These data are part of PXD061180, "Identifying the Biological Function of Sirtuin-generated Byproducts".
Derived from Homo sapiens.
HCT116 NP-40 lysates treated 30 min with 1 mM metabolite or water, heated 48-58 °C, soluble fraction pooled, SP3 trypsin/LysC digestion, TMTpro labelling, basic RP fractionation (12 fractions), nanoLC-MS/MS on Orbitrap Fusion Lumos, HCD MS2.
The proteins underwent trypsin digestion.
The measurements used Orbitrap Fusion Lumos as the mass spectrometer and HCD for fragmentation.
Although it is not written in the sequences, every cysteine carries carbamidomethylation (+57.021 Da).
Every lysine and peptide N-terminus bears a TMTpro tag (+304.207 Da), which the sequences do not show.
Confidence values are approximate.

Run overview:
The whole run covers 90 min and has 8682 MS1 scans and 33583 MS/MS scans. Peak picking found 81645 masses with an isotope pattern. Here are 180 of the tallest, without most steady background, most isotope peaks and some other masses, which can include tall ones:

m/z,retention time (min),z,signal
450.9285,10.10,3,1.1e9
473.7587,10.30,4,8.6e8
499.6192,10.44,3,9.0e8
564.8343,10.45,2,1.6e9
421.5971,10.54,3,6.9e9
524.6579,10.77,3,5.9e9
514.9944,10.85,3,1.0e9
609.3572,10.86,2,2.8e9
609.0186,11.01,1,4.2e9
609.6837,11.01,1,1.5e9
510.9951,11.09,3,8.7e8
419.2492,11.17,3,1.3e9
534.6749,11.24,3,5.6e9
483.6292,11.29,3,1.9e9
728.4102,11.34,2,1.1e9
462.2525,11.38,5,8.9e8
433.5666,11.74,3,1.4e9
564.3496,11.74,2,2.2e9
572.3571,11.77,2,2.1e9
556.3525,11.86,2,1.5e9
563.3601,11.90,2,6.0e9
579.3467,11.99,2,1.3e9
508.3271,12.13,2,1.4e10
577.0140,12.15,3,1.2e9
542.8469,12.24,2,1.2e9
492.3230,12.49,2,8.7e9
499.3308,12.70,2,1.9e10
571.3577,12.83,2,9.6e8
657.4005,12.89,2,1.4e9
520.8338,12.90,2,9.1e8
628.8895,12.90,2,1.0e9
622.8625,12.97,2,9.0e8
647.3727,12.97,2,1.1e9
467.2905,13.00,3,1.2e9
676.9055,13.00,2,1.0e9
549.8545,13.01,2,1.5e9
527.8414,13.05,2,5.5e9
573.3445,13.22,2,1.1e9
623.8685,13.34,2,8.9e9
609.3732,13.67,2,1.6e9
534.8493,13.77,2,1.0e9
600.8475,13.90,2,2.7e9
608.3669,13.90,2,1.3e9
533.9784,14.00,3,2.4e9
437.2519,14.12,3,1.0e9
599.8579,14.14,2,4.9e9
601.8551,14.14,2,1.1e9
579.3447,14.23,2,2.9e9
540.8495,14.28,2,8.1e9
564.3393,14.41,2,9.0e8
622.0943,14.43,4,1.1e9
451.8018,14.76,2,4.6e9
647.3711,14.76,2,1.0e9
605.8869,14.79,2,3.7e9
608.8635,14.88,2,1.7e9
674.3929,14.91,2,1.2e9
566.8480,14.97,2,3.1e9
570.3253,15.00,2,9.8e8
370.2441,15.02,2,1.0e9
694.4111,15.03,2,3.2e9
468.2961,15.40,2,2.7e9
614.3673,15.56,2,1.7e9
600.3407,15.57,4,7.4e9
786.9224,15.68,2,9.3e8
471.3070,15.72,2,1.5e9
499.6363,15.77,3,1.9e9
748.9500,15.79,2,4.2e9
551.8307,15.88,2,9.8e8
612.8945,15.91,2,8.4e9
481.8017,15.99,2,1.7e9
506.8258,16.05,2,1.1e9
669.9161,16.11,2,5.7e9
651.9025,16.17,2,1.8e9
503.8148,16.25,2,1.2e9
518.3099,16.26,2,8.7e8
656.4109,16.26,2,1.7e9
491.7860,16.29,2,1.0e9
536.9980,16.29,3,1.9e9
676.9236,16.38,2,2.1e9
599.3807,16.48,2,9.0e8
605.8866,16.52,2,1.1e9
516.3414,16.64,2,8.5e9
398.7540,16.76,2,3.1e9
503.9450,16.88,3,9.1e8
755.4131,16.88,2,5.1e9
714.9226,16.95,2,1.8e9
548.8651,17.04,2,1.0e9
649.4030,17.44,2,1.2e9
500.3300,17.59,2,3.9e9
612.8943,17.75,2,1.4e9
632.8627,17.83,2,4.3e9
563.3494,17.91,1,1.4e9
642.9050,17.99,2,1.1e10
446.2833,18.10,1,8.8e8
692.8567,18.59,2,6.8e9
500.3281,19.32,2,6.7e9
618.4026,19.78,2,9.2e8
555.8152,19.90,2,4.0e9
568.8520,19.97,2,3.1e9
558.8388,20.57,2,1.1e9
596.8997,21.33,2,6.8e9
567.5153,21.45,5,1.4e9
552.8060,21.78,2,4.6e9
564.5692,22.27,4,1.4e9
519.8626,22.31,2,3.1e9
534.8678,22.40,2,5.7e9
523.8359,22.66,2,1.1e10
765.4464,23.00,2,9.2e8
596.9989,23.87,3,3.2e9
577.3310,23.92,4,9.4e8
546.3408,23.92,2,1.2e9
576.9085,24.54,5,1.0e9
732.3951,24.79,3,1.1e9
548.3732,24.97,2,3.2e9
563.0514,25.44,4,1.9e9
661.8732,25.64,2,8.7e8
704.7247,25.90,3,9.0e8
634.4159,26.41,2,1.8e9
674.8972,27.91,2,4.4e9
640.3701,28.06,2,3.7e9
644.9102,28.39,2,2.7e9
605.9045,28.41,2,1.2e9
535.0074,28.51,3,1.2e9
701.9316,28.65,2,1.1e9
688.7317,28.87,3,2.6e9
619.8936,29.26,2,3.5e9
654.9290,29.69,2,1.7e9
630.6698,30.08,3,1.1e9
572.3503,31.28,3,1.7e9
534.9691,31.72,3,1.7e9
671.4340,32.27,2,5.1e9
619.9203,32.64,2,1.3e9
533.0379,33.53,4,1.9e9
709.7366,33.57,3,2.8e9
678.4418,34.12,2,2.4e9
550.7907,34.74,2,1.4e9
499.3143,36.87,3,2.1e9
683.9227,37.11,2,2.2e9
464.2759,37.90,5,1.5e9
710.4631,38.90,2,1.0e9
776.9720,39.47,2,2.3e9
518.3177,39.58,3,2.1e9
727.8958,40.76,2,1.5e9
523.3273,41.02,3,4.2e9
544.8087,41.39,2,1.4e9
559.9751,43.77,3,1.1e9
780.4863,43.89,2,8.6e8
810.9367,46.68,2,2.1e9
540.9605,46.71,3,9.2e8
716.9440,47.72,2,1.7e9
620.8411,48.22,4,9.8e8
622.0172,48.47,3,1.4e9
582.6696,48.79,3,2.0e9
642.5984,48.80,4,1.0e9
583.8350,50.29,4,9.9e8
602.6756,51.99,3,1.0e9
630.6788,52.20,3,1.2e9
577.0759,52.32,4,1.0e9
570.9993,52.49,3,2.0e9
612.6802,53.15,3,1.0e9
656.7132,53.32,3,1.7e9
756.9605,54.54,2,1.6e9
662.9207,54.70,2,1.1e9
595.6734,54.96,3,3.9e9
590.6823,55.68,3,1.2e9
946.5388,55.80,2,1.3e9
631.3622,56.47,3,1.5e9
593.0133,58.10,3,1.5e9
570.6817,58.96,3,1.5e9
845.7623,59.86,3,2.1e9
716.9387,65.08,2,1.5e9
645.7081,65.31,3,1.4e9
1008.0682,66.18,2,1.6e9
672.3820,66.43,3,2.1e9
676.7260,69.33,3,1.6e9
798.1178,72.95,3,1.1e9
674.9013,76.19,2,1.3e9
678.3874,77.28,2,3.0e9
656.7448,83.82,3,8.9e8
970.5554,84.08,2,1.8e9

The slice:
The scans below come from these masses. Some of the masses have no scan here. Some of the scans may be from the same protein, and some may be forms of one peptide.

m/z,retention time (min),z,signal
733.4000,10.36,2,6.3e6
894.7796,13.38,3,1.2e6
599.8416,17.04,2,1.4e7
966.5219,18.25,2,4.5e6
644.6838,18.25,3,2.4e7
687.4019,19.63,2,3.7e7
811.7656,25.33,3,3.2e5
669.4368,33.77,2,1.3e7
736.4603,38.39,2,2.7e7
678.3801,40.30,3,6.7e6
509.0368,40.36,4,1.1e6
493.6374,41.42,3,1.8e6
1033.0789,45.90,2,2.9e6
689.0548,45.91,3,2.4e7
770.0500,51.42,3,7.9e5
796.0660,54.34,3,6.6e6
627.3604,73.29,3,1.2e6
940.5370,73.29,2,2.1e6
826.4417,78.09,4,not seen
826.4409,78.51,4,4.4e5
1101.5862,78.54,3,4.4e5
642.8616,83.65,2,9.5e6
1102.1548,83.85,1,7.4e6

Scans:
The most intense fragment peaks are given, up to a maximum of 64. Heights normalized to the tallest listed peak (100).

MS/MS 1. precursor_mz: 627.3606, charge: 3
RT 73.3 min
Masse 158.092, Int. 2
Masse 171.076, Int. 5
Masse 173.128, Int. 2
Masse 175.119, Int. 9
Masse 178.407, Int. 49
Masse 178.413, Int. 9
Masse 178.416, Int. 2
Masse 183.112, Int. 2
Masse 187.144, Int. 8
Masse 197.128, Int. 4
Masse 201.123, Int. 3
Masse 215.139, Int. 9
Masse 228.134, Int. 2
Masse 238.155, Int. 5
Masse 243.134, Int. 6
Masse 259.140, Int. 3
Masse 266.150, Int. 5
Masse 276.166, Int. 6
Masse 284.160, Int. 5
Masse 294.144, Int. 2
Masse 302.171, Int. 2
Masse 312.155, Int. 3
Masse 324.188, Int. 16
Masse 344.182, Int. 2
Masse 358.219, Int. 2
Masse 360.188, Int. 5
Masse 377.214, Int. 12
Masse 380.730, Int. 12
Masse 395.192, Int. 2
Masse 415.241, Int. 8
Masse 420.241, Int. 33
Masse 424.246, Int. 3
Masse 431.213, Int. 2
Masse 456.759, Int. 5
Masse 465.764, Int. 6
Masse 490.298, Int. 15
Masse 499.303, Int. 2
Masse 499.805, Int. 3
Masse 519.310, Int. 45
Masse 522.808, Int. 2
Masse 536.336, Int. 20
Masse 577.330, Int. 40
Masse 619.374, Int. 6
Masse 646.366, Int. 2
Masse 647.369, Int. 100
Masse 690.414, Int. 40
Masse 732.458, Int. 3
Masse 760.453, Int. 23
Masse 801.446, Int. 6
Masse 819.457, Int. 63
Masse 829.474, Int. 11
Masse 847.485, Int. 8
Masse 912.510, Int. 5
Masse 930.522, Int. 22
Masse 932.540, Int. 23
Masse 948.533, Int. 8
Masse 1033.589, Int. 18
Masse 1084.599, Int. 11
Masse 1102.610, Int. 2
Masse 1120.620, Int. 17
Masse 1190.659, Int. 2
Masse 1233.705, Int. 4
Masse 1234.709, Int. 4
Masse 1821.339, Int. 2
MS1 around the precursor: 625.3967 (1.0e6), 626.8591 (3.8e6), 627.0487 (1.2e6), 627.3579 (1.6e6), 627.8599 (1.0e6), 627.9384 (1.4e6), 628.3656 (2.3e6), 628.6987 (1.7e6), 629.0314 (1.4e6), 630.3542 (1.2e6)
Interpretation: DVQLSTIELSITTR
Est. probability: 99%
Protein: Acylglycerol kinase, mitochondrial (AGK, Q53H12)
Fragment assignments: 647.37: b3 | 819.46: y7 | 519.31: b2 | 690.41: y6 | 577.33: y5 | 420.24: b1 | 932.54: y8 | 760.45: b4 | 930.52: b6-H2O | 1033.59: y9 | 1120.62: y10 | 490.30: y4 | 377.21: y3 | 829.47: b5-H2O | 175.12: y1 | 215.14: internal TI | 948.53: b6 | 847.49: b5 | 187.14: internal TI-CO | 243.13: internal IE | 801.45: y7-H2O | 619.37: a3 | 276.17: y2 | 360.19: y3-NH3 | 284.16: internal LST-H2O | 1234.71: y11 isotope | 1233.71: y11 | 197.13: internal TI-H2O | 201.12: internal LS | 732.46: a4 | 259.14: y2-NH3 | 1102.61: y10-H2O | 183.11: internal LS-H2O | 173.13: internal LS-CO | 228.13: internal VQ | 1190.66: b8 | 431.21: internal STIE | 158.09: y1-NH3 | 344.18: internal TIE | 302.17: internal LST

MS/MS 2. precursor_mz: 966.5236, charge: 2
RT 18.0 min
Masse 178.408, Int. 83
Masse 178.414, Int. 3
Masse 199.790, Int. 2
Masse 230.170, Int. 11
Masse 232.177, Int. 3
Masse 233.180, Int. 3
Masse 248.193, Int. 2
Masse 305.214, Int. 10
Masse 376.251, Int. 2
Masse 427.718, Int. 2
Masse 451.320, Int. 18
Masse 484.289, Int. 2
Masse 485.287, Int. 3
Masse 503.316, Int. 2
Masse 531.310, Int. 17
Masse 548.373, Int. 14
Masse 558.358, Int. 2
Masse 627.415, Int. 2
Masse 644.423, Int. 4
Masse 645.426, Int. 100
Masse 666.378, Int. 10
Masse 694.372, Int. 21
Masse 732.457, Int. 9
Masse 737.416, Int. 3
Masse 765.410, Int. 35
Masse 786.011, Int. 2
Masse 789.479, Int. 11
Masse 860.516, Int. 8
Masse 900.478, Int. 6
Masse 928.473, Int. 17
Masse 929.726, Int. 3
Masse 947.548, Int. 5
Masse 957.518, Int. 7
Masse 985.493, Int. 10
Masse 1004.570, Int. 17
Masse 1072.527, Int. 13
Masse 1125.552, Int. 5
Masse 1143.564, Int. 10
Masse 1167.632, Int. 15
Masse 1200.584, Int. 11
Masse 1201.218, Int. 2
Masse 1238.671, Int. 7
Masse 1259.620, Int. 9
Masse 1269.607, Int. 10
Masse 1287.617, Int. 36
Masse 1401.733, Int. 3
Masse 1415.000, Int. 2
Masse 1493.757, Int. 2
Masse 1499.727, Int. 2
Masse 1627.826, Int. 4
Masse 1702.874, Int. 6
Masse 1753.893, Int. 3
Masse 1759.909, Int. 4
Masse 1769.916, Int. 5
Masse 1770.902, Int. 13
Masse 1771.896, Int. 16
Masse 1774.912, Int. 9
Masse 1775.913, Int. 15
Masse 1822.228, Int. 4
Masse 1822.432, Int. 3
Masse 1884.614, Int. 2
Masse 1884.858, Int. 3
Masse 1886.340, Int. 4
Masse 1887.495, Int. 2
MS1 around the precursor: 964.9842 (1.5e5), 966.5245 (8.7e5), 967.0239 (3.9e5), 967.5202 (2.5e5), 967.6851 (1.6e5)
Interpretation: PEYAYGSAGSPPK
Est. probability: 99%
Protein: Peptidyl-prolyl cis-trans isomerase FKBP4 (FKBP4, Q02790)
Fragment assignments: 645.43: y3 | 1287.62: b10 | 765.41: b4 | 694.37: b3 | 451.32: y1 | 531.31: b2 | 928.47: b5 | 1004.57: y8 | 1167.63: y9 | 548.37: y2 | 1072.53: b7 | 789.48: y5 | 1200.58: b9 | 1143.56: b8 | 305.21: intact tag | 985.49: b6 | 666.38: a3 | 1269.61: b10-H2O | 732.46: y4 | 1259.62: a10 | 860.52: y6 | 957.52: prec-H2O 2+ | 1238.67: y10 | 900.48: a5 | 1125.55: b8-H2O | 947.55: y7 | 737.42: a4 | 1401.73: y11 | 627.42: y3-H2O | 503.32: a2

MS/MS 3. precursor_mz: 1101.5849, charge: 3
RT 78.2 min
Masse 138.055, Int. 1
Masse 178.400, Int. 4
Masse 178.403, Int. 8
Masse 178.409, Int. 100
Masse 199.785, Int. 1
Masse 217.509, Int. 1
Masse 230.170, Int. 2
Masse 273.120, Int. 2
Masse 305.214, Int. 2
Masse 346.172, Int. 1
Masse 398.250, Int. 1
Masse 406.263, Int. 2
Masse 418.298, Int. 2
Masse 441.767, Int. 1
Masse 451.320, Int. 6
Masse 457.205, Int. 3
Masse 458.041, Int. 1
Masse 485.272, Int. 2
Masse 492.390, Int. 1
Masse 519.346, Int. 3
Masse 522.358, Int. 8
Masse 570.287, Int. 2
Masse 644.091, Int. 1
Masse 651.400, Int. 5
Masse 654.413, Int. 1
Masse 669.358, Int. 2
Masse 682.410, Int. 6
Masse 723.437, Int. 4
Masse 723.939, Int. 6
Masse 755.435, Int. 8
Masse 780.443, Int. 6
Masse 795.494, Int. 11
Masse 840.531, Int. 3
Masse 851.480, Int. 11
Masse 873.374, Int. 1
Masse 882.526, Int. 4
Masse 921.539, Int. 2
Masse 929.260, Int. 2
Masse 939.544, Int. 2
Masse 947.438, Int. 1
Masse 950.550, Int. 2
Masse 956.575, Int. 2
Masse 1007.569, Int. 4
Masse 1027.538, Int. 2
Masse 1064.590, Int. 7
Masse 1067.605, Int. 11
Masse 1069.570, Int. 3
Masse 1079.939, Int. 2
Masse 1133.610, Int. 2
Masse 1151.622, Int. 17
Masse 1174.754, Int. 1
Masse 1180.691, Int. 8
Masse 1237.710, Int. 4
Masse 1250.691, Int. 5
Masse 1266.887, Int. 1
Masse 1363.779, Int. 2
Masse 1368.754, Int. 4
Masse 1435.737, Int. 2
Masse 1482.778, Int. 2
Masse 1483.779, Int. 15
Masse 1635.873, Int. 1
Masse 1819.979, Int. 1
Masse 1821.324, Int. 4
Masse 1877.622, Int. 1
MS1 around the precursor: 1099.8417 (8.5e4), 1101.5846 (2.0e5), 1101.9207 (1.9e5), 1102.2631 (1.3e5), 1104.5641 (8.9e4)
Interpretation: TIYISGQIGMDPSSGQLVSGGVAEEAK
Est. probability: 99%
Protein: 2-iminobutanoate/2-iminopropanoate deaminase (RIDA, P52758)
Fragment assignments: 1151.62: y9 | 1483.78: b11 | 1067.61: b7 | 851.48: y5 | 795.49: b4 | 1180.69: b8 | 522.36: y2 | 1064.59: y8 | 682.41: b3 | 451.32: y1 | 780.44: y4 | 651.40: y3 | 1250.69: y10 | 1237.71: b9 | 1007.57: y7 | 1368.75: b10 | 882.53: b5 | 519.35: b2 | 457.21: internal PSSGQ | 273.12: internal SGQ | 1363.78: y11 | 939.54: b6 | 305.21: intact tag | 950.55: y6 | 1133.61: y9-H2O | 570.29: internal PSSGQL | 406.26: b1 | 921.54: b6-H2O | 654.41: a3 | 1819.98: y16

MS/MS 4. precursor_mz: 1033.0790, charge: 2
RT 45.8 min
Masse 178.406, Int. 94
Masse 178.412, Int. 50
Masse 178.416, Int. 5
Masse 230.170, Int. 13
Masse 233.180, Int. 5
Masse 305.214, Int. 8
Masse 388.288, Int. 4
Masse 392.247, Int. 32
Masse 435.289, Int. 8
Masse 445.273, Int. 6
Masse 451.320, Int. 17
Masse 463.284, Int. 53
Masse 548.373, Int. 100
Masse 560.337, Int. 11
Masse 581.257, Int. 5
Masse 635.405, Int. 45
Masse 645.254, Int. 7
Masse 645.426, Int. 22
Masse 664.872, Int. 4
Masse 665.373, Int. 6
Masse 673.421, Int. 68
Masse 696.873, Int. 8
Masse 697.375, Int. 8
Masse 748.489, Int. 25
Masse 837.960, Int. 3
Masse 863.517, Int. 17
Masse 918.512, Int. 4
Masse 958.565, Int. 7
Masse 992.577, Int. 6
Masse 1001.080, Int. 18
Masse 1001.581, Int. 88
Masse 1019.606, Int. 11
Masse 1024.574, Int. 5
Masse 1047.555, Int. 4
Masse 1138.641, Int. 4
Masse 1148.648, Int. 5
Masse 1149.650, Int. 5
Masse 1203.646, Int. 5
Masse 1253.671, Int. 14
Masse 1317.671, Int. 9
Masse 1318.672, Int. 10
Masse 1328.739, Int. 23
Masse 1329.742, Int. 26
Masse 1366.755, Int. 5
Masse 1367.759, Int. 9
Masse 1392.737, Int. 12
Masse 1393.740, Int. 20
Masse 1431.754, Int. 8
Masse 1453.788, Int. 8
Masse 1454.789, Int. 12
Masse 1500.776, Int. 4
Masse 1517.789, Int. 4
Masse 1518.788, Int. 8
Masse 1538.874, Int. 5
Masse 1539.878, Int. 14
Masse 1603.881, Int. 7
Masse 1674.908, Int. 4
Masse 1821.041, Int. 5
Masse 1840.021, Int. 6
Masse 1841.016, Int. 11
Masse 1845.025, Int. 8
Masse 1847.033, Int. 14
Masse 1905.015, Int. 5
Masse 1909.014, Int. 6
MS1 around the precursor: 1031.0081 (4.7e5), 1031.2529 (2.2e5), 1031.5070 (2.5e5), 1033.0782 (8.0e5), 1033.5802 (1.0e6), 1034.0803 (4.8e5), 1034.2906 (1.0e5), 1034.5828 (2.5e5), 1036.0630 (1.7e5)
Interpretation: SAPLPM[Oxidation]EGVDISPK
Est. probability: 99%
Protein: Peptidyl-prolyl cis-trans isomerase FKBP4 (FKBP4, Q02790)
Fragment assignments: 548.37: y2 | 673.42: b4 | 463.28: b2 | 635.41: y3 | 392.25: b1 | 1329.74: y10-CH4SO isotope | 748.49: y4 | 1328.74: y10-CH4SO | 645.43: a4 | 1001.08: prec-CH4SO 2+ | 451.32: y1 | 863.52: y5 | 1253.67: b10-CH4SO | 1392.74: y10 | 1454.79: b12-CH4SO isotope | 1019.61: y7 | 560.34: b3 | 1318.67: b10 isotope | 1317.67: b10 | 305.21: intact tag | 697.38: y10 2+ isotope | 435.29: a2 | 696.87: y10 2+ | 1453.79: b12-CH4SO | 1518.79: b12 isotope | 645.25: internal PM[Oxidation]EGVD | 445.27: b2-H2O | 1366.76: b11-CH4SO | 1149.65: y8 isotope | 1538.87: y12-CH4SO | 1024.57: prec-NH3 2+ | 1148.65: y8 | 1517.79: b12 | 1138.64: b9-CH4SO | 664.87: y10-CH4SO 2+

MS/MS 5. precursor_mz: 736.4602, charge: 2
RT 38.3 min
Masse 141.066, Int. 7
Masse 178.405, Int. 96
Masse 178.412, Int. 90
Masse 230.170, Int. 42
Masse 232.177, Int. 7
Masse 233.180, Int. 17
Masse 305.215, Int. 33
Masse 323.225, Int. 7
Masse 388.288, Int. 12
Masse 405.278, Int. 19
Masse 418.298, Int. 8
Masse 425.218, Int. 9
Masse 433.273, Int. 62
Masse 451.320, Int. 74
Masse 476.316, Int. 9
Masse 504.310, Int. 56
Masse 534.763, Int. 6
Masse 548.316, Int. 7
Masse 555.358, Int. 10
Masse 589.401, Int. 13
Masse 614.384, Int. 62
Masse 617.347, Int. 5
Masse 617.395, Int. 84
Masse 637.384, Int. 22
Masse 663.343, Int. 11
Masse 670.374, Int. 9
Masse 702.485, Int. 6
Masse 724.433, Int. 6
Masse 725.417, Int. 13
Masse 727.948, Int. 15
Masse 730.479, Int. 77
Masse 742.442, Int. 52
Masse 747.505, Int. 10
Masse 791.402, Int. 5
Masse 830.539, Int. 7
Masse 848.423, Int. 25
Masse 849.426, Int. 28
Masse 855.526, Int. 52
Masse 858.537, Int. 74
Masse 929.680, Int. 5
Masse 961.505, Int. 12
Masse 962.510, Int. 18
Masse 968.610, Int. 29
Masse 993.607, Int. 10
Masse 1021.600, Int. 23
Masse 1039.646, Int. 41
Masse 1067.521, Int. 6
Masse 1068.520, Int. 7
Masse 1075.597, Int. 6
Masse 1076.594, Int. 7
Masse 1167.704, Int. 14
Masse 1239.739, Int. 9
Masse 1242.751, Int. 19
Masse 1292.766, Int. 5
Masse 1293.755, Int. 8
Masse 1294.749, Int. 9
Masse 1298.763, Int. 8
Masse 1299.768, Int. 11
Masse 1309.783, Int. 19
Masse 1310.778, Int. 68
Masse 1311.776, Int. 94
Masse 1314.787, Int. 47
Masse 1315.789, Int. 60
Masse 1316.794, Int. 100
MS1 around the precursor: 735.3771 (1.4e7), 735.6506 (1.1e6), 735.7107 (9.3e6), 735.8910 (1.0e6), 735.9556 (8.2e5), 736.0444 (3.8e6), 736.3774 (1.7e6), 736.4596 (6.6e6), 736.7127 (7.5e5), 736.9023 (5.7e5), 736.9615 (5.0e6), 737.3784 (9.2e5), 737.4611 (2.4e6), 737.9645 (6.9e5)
Interpretation: QALLQYK
Est. probability: 99%
Protein: Peptidyl-prolyl cis-trans isomerase FKBP4 (FKBP4, Q02790)
Fragment assignments: 617.40: b3 | 730.48: b4 | 858.54: b5 | 451.32: y1 | 433.27: b1 | 614.38: y2 | 504.31: b2 | 855.53: y4 | 742.44: y3 | 1039.65: y6 | 305.22: intact tag | 968.61: y5 | 1021.60: b6 | 405.28: a1 | 727.95: prec-NH3 2+ | 589.40: a3 | 725.42: y3-NH3 | 993.61: a6 | 476.32: a2 | 830.54: a5 | 702.49: a4 | 724.43: y3-H2O

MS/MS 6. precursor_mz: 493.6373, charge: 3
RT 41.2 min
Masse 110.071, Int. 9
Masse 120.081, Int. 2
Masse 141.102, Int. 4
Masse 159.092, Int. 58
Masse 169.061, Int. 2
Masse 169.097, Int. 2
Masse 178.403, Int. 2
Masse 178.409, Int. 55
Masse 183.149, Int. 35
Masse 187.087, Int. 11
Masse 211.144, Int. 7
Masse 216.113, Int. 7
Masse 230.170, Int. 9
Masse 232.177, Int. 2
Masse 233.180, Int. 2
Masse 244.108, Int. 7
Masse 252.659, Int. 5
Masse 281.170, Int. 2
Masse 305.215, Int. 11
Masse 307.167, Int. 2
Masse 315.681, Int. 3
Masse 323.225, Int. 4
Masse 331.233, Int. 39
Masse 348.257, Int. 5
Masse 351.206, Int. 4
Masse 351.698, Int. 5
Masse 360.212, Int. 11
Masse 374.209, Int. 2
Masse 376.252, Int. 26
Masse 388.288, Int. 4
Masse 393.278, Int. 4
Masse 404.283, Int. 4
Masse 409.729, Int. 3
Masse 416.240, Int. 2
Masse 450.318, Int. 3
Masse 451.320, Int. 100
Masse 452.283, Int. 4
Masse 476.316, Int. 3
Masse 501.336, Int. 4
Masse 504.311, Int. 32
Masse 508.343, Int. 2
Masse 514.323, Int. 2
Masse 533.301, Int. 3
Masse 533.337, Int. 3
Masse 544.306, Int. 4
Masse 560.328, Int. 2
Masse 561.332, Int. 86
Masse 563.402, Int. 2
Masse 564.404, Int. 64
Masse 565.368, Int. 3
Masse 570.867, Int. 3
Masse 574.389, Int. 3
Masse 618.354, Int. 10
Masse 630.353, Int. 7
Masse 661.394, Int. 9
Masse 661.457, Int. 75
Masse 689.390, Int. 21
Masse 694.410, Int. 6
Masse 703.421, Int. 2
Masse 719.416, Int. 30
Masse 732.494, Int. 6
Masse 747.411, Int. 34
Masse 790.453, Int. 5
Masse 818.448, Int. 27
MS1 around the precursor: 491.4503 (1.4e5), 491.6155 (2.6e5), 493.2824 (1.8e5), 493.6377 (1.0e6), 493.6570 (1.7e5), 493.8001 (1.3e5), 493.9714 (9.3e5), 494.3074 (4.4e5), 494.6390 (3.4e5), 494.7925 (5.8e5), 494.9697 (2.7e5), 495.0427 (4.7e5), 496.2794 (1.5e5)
Interpretation: AQGWAPLK
Est. probability: 99%
Protein: Copine-1 (CPNE1, Q99829)
Fragment assignments: 451.32: y1 | 561.33: b3 | 661.46: y3 | 564.40: y2 | 159.09: immonium W | 331.23: y3 2+ | 183.15: internal PL-CO | 747.41: b4 | 504.31: b2 | 719.42: a4 | 818.45: b5 | 376.25: b1 | 305.22: intact tag | 216.11: internal GW-CO | 211.14: internal PL | 244.11: internal GW | 732.49: y4 | 348.26: a1 | 790.45: a5 | 544.31: b3-NH3 | 141.10: internal AP-CO | 476.32: a2 | 533.34: a3 | 169.10: internal AP

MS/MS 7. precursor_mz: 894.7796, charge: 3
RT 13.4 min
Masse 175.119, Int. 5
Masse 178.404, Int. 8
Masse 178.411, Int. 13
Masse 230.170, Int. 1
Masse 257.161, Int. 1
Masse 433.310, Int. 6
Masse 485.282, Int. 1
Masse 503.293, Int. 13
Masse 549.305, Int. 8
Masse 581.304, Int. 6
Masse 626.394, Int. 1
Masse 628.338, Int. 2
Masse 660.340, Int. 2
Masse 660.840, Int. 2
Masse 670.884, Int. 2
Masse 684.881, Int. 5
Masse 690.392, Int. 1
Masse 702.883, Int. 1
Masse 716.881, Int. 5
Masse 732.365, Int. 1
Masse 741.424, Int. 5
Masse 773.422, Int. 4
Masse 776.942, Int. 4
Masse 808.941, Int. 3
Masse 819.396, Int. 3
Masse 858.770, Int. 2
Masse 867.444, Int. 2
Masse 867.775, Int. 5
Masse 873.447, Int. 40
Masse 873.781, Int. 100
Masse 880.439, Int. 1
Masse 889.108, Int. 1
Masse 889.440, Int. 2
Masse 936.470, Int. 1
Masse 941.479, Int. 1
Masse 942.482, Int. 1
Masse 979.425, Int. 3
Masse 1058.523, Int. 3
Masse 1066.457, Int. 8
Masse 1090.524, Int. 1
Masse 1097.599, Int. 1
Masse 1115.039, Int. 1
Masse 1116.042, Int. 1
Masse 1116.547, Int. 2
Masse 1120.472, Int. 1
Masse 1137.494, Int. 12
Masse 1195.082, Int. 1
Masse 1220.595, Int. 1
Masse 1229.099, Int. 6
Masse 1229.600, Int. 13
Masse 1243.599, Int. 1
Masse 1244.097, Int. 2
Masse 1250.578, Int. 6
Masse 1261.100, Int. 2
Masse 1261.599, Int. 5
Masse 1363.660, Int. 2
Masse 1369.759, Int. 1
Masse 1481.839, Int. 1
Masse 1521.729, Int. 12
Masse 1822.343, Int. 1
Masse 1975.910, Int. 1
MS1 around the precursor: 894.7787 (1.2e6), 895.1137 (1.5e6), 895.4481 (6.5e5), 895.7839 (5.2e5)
Interpretation: M[Oxidation]VRPNQDGTLIASCSNDQTVR
Est. probability: 99%
Protein: Platelet-activating factor acetylhydrolase IB subunit beta (PAFAH1B1, P43034)
Fragment assignments: 873.78: prec-CH4SO 3+ isotope | 873.45: prec-CH4SO 3+ | 503.29: y4 | 1521.73: y14 | 1137.49: y10 | 1066.46: y9 | 1250.58: y11 | 581.30: b7 2+ | 175.12: y1 | 716.88: b10 2+ | 773.42: b11 2+ | 979.43: y8 | 819.40: y7 | 808.94: b12 2+ | 1363.66: y12 | 1116.55: y20 2+ isotope | 889.44: prec-NH3 3+ isotope | 660.84: b9 2+ isotope | 660.34: b9 2+ | 690.39: b3-NH3 | 1975.91: y18 | 485.28: y4-H2O | 1116.04: y20 2+ | 889.11: prec-NH3 3+ | 257.16: y2-NH3 | 1120.47: y10-NH3 | 1481.84: b11-CH4SO | 732.37: y6 | 1090.52: b17 2+ | 1097.60: b7-CH4SO

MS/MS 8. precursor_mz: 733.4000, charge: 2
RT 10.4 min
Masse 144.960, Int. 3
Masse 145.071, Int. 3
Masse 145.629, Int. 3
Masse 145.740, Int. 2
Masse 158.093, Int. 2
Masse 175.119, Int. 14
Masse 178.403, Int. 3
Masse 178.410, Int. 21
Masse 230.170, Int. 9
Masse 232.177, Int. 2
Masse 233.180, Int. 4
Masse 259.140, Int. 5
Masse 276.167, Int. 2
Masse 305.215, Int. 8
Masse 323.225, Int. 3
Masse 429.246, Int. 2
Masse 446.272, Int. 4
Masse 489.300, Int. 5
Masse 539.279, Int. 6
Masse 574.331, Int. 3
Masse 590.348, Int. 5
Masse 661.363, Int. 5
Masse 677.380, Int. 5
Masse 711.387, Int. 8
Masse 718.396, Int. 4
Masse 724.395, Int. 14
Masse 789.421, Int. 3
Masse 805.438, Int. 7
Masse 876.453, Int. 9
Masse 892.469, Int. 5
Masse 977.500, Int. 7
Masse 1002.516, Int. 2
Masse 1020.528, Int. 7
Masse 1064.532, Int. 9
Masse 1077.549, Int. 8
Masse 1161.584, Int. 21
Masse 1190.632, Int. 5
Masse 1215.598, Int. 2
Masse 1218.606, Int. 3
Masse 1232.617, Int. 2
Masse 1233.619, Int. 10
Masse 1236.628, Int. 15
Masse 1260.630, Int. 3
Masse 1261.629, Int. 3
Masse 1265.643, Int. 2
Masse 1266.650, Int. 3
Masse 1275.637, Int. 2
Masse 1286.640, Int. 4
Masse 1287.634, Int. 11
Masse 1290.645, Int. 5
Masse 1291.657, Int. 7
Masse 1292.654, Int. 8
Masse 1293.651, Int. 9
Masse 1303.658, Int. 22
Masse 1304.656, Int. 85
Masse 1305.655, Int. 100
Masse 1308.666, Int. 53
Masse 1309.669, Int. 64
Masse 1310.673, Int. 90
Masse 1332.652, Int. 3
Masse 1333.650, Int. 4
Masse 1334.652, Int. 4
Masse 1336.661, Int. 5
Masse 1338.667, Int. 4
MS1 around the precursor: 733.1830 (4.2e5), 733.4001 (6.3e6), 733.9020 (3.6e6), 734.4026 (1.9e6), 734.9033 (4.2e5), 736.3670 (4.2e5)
Interpretation: PSTSQSQGLTR
Est. probability: 99%
Protein: Abscission/NoCut checkpoint regulator (ZFYVE19, Q96K21)
Fragment assignments: 724.40: prec-H2O 2+ | 175.12: y1 | 876.45: y8 | 1064.53: y10 | 305.22: intact tag | 1077.55: b8 | 805.44: b5 | 977.50: y9 | 1020.53: b7 | 1190.63: b9 | 590.35: b3 | 661.36: y6 | 892.47: b6 | 259.14: y2-NH3 | 677.38: b4 | 489.30: b2 | 446.27: y4 | 789.42: y7 | 574.33: y5 | 429.25: y4-NH3 | 158.09: y1-NH3 | 276.17: y2 | 1002.52: b7-H2O

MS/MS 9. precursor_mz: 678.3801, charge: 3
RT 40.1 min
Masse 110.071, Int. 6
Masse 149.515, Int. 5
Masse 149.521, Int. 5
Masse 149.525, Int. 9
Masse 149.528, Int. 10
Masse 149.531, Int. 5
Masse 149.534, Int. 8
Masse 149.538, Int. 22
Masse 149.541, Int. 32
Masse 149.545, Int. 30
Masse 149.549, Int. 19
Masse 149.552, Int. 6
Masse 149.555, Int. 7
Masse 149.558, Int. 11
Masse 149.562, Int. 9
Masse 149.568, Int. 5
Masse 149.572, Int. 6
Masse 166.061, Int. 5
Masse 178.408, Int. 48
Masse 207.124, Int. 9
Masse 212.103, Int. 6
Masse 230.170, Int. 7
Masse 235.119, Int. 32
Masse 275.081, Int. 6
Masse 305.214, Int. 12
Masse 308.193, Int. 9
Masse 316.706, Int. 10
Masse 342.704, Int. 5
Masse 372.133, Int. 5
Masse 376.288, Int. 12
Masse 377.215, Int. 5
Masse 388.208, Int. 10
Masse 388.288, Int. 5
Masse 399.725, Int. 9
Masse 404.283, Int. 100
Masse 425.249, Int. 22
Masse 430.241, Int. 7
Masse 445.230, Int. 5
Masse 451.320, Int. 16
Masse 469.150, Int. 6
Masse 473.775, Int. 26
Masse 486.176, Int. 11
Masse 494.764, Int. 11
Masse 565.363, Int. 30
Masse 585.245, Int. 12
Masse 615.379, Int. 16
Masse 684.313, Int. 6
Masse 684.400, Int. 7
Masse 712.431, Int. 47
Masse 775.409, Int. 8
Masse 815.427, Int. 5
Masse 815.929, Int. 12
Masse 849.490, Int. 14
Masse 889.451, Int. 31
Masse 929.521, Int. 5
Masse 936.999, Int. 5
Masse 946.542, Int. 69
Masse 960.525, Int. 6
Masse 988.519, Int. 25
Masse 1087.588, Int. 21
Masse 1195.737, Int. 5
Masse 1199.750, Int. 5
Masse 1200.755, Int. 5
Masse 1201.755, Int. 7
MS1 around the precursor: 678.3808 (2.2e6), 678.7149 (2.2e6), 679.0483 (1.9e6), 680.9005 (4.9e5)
Interpretation: VPNCNVVPHFNK
Est. probability: 99%
Protein: NEDD8-activating enzyme E1 catalytic subunit (UBA3, Q8TBC4)
Fragment assignments: 404.28: b1 | 946.54: y5 | 712.43: y3 | 235.12: internal PH | 889.45: b5 | 565.36: y2 | 473.78: y5 2+ | 988.52: b6 | 425.25: y4 2+ | 1087.59: b7 | 615.38: b3 | 451.32: y1 | 849.49: y4 | 305.21: intact tag | 376.29: a1 | 585.25: internal PNCNV | 486.18: internal PNCN | 207.12: internal PH-CO | 775.41: b4 | 212.10: internal PN | 110.07: immonium H | 684.31: internal PNCNVV | 275.08: internal NC | 960.53: a6 | 815.43: y11 2+ | 929.52: y5-NH3 | 372.13: internal PNC

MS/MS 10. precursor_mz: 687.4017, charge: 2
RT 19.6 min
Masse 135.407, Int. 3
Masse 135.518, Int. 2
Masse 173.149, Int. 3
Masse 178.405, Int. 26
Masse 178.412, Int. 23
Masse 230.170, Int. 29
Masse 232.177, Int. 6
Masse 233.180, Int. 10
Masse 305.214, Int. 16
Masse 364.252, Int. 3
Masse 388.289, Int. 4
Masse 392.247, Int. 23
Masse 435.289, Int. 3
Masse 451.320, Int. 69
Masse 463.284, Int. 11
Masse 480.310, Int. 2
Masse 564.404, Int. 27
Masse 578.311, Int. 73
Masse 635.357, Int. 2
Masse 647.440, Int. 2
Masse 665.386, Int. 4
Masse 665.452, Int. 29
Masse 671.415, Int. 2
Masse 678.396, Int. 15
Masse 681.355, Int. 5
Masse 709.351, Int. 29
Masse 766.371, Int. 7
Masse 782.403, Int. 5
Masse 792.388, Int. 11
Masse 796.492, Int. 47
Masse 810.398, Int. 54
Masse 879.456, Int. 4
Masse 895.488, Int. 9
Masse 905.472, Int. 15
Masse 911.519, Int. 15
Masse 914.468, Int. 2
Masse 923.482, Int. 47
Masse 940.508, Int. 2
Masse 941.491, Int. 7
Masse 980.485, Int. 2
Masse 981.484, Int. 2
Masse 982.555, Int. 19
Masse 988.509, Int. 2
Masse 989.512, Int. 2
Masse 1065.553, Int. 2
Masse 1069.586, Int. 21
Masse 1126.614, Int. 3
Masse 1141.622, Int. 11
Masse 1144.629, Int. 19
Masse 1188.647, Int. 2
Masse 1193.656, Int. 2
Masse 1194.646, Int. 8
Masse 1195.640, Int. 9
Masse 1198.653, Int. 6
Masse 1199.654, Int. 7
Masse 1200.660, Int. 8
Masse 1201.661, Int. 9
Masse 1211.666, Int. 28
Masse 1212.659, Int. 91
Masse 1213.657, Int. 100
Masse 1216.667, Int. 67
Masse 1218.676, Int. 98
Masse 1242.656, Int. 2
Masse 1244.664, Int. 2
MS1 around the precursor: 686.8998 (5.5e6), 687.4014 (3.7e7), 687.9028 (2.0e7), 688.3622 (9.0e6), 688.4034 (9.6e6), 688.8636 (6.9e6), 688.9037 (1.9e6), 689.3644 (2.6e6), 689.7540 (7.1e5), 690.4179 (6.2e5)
Interpretation: SADMTIK
Est. probability: 99%
Protein: Platelet-activating factor acetylhydrolase IB subunit beta (PAFAH1B1, P43034)
Fragment assignments: 578.31: b3 | 451.32: y1 | 810.40: b5 | 796.49: y4 | 923.48: b6 | 709.35: b4 | 665.45: y3 | 564.40: y2 | 392.25: b1 | 982.56: y6 | 305.21: intact tag | 911.52: y5 | 678.40: prec-H2O 2+ | 905.47: b6-H2O | 792.39: b5-H2O | 463.28: b2 | 895.49: a6 | 681.36: a4 | 782.40: a5 | 364.25: a1 | 435.29: a2 | 647.44: y3-H2O

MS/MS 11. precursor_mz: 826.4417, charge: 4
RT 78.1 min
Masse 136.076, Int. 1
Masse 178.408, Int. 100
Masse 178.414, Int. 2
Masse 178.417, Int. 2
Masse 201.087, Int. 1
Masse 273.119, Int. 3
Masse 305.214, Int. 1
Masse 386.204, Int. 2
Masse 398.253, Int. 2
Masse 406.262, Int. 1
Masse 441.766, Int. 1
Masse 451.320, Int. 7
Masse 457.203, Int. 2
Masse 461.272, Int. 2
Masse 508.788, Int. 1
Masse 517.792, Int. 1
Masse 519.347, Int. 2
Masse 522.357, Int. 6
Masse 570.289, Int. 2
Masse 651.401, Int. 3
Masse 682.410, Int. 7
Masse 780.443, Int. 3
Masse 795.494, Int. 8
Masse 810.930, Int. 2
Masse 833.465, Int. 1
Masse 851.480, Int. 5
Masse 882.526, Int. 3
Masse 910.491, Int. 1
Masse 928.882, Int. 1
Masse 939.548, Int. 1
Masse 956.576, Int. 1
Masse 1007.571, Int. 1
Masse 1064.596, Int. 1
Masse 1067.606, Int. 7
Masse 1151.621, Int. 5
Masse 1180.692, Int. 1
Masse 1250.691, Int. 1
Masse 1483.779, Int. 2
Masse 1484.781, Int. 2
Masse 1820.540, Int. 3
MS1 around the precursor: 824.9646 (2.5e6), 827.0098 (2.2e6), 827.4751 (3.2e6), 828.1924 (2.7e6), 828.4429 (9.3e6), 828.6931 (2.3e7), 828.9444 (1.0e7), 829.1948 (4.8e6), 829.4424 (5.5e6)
The same neutral mass as scan 3, in a different charge state and at about the same time. Recurring here: scan 3's y2, y3, y4, y5, y7, y8, y9 and y10.
Interpretation: TIYISGQIGMDPSSGQLVSGGVAEEAK
Est. probability: 99%
Protein: 2-iminobutanoate/2-iminopropanoate deaminase (RIDA, P52758)
Fragment assignments: 795.49: b4 | 682.41: b3 | 451.32: y1 | 1067.61: b7 | 522.36: y2 | 851.48: y5 | 1151.62: y9 | 651.40: y3 | 780.44: y4 | 882.53: b5 | 273.12: internal SGQ | 570.29: internal PSSGQL | 519.35: b2 | 386.20: internal ISGQ | 1484.78: b11 isotope | 1483.78: b11 | 457.20: internal PSSGQ | 1180.69: b8 | 136.08: immonium Y | 305.21: intact tag | 1064.60: y8 | 939.55: b6 | 910.49: y16 2+ | 833.47: y5-H2O | 1007.57: y7 | 1250.69: y10 | 406.26: b1

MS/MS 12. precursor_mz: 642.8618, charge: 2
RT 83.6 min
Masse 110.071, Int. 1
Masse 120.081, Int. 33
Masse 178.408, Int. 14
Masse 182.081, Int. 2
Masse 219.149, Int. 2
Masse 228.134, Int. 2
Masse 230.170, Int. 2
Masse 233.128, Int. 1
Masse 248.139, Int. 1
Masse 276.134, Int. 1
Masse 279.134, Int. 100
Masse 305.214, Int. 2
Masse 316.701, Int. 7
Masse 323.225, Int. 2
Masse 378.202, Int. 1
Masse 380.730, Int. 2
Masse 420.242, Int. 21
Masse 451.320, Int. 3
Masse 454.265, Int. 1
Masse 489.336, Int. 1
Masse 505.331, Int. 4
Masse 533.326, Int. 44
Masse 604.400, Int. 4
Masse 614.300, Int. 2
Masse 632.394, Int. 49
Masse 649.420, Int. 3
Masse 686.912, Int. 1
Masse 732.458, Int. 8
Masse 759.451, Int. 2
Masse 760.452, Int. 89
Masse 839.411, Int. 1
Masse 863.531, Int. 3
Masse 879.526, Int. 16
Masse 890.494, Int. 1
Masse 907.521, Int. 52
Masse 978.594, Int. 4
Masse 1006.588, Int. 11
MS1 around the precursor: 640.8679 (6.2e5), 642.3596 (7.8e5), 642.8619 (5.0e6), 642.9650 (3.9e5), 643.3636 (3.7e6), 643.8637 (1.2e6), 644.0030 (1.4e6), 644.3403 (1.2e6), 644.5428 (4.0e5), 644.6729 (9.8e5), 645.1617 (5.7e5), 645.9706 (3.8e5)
Interpretation: DIVQFVPY
Est. probability: 99%
Protein: Copine-1 (CPNE1, Q99829)
Fragment assignments: 279.13: y2 | 760.45: b4 | 907.52: b5 | 632.39: b3 | 533.33: b2 | 120.08: immonium F | 420.24: b1 | 879.53: a5 | 1006.59: b6 | 732.46: a4 | 505.33: a2 | 978.59: a6 | 604.40: a3 | 228.13: internal VQ | 182.08: y1 | 305.21: intact tag | 890.49: b5-NH3 | 276.13: internal QF | 378.20: y3 | 248.14: internal QF-CO

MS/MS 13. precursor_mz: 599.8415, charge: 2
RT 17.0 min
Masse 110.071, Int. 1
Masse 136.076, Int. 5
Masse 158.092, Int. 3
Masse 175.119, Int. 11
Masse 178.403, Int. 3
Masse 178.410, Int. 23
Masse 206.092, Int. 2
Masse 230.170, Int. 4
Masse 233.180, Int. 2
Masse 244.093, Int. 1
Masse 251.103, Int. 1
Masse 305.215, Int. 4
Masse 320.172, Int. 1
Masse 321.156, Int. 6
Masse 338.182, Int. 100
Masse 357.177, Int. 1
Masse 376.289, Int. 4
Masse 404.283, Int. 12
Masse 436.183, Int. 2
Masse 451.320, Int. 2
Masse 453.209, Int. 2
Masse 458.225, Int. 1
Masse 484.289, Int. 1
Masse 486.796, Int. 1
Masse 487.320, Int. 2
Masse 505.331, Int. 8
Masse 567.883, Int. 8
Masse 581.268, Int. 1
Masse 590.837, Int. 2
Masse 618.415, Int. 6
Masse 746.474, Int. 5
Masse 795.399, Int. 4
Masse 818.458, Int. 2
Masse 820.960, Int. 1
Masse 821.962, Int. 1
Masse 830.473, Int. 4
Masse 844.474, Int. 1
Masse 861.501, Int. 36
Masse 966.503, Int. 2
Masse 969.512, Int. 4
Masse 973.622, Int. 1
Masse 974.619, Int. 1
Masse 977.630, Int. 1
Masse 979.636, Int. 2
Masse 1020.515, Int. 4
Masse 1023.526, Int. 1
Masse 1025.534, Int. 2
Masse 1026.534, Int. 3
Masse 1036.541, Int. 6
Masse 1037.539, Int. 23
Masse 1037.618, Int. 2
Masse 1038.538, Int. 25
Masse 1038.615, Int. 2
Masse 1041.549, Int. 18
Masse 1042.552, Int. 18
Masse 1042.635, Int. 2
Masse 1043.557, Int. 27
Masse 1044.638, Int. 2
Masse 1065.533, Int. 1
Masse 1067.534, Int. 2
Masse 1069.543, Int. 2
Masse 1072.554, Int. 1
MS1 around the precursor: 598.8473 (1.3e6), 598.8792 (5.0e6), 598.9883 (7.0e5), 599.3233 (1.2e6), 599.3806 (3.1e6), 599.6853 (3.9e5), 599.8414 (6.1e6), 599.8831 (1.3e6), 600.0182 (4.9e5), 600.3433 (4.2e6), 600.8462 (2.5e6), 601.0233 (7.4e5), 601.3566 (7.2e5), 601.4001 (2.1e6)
Interpretation: VTLQDYR
Est. probability: 99%
Protein: Abscission/NoCut checkpoint regulator (ZFYVE19, Q96K21)
Fragment assignments: 338.18: y2 | 861.50: b5 | 404.28: b1 | 175.12: y1 | 505.33: b2 | 618.42: b3 | 321.16: y2-NH3 | 746.47: b4 | 136.08: immonium Y | 795.40: y6 | 376.29: a1 | 305.22: intact tag | 158.09: y1-NH3 | 436.18: y3-NH3 | 590.84: prec-H2O 2+ | 487.32: b2-H2O | 453.21: y3 | 244.09: internal QD | 458.23: internal TLQD | 844.47: b5-NH3 | 357.18: internal LQD | 581.27: y4 | 320.17: y2-H2O

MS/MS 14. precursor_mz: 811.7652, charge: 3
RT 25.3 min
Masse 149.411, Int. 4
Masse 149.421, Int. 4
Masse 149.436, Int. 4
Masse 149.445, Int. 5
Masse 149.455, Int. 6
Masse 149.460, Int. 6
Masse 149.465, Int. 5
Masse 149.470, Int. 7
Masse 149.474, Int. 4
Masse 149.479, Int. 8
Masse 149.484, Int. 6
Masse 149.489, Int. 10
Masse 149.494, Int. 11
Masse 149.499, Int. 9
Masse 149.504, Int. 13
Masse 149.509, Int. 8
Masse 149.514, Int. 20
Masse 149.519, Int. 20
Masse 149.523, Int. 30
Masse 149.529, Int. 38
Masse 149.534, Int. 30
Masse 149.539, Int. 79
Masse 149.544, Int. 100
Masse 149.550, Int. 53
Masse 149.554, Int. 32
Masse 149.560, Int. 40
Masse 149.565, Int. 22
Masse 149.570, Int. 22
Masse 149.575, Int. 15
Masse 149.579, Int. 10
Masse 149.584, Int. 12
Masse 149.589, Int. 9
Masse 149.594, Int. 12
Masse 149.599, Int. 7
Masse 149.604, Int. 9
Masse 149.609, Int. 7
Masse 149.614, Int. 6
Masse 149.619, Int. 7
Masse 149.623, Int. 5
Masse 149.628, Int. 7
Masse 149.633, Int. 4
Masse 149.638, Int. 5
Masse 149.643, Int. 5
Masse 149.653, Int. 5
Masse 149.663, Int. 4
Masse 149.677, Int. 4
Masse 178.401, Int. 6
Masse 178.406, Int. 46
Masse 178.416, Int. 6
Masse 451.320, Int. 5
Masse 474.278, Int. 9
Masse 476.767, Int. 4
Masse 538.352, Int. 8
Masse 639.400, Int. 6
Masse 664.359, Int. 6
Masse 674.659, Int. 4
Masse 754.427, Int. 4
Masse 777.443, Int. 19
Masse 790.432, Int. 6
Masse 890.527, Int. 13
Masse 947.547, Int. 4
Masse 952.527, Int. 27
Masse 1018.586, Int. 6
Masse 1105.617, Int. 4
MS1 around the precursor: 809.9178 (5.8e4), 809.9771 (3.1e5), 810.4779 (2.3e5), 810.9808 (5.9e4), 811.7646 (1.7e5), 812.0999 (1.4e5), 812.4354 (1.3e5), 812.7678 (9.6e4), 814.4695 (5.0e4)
Interpretation: GTGSGLIGASGATM[Oxidation]PTDTSK
Est. probability: 90%
Protein: Chromobox protein homolog 2 (CBX2, Q14781)
Fragment assignments: 952.53: y6 | 777.44: b6 | 890.53: b7 | 538.35: y2 | 1018.59: b9 | 639.40: y3 | 664.36: b5 | 790.43: prec-CH4SO 3+ | 451.32: y1 | 754.43: y4 | 1105.62: b10 | 476.77: y6 2+ | 947.55: b8

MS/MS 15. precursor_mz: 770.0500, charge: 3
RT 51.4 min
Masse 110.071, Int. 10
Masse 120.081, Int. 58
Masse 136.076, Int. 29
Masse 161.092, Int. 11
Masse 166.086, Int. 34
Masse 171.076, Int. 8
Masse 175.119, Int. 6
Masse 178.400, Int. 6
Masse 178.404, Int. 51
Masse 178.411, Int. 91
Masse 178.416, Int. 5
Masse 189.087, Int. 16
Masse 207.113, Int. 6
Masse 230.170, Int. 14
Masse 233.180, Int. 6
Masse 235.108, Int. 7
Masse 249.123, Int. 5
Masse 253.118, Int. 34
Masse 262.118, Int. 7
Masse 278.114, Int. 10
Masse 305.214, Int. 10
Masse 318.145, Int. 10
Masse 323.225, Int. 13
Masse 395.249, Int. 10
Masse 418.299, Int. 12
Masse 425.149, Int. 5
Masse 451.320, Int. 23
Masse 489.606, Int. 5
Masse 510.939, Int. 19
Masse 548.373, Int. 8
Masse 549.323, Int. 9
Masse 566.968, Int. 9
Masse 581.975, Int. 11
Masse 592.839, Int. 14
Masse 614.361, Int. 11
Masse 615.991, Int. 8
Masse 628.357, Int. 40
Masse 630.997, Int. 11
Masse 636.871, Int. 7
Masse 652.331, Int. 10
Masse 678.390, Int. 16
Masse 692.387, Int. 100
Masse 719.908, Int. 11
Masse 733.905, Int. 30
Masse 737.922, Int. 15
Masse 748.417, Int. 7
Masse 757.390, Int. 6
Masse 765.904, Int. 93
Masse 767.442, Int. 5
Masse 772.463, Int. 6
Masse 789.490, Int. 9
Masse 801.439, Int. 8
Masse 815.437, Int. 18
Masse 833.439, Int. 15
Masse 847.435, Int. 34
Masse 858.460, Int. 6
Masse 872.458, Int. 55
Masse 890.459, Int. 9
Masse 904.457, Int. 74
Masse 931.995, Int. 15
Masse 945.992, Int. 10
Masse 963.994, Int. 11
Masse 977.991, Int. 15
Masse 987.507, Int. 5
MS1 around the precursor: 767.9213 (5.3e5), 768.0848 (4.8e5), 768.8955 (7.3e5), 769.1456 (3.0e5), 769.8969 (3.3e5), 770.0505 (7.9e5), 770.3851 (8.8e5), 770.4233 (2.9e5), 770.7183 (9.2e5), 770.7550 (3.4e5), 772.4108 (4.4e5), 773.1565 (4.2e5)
Interpretation: INTRPPNSAQM[Oxidation]YNFTSF
Est. probability: 99%
Protein: Oxysterol-binding protein-related protein 2 (OSBPL2, Q9H1P3)
Fragment assignments: 692.39: b10 2+ | 765.90: b11 2+ | 904.46: b13 2+ | 120.08: immonium F | 628.36: b9 2+ | 847.44: b12 2+ | 166.09: y1 | 253.12: y2 | 136.08: immonium Y | 189.09: internal TS | 977.99: b14 2+ | 592.84: b8 2+ | 418.30: b1 | 161.09: internal TS-CO | 395.25: b4 2+ | 305.21: intact tag | 278.11: internal YN | 549.32: b7 2+ | 789.49: b4 | 171.08: internal TS-H2O | 235.11: y2-H2O | 262.12: internal NF | 757.39: b11-NH3 2+ | 772.46: b4-NH3 | 425.15: internal M[Oxidation]YN | 249.12: internal FT

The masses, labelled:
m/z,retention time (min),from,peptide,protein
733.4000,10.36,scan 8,PSTSQSQGLTR,ZFYVE19
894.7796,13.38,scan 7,M[Oxidation]VRPNQDGTLIASCSNDQTVR,PAFAH1B1
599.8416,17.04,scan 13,VTLQDYR,ZFYVE19
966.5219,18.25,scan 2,PEYAYGSAGSPPK,FKBP4
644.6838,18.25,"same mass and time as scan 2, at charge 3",PEYAYGSAGSPPK,FKBP4
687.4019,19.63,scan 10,SADMTIK,PAFAH1B1
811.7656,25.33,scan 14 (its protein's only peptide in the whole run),GTGSGLIGASGATM[Oxidation]PTDTSK,CBX2 (rests on one peptide)
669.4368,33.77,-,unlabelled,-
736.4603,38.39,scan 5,QALLQYK,FKBP4
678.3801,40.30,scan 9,VPNCNVVPHFNK,UBA3
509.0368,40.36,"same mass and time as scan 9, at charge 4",VPNCNVVPHFNK,UBA3
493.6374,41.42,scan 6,AQGWAPLK,CPNE1
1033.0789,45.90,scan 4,SAPLPM[Oxidation]EGVDISPK,FKBP4
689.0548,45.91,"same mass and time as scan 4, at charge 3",SAPLPM[Oxidation]EGVDISPK,FKBP4
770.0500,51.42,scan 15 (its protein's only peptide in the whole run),INTRPPNSAQM[Oxidation]YNFTSF,OSBPL2 (rests on one peptide)
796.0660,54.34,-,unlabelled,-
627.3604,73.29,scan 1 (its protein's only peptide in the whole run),DVQLSTIELSITTR,AGK (rests on one peptide)
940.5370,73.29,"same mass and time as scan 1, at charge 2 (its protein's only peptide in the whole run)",DVQLSTIELSITTR,AGK (rests on one peptide)
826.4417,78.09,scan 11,TIYISGQIGMDPSSGQLVSGGVAEEAK,RIDA
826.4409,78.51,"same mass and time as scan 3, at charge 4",TIYISGQIGMDPSSGQLVSGGVAEEAK,RIDA
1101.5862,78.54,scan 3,TIYISGQIGMDPSSGQLVSGGVAEEAK,RIDA
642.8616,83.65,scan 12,DIVQFVPY,CPNE1
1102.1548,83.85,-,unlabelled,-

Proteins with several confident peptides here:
- Scans 2, 4 and 5: 3 peptides of Peptidyl-prolyl cis-trans isomerase FKBP4 (FKBP4, Q02790). These scans cover residues 15-28, 109-121 and 288-294 of its 459 residues.
- Scans 6 and 12: 2 peptides of Copine-1 (CPNE1, Q99829). These scans cover residues 479-486 and 515-522 of its 537 residues.
- Scans 7 and 10: 2 peptides of Platelet-activating factor acetylhydrolase IB subunit beta (PAFAH1B1, P43034). These scans cover residues 169-175 and 239-259 of its 410 residues.
- Scans 8 and 13: 2 peptides of Abscission/NoCut checkpoint regulator (ZFYVE19, Q96K21). These scans cover residues 162-172 and 344-350 of its 471 residues.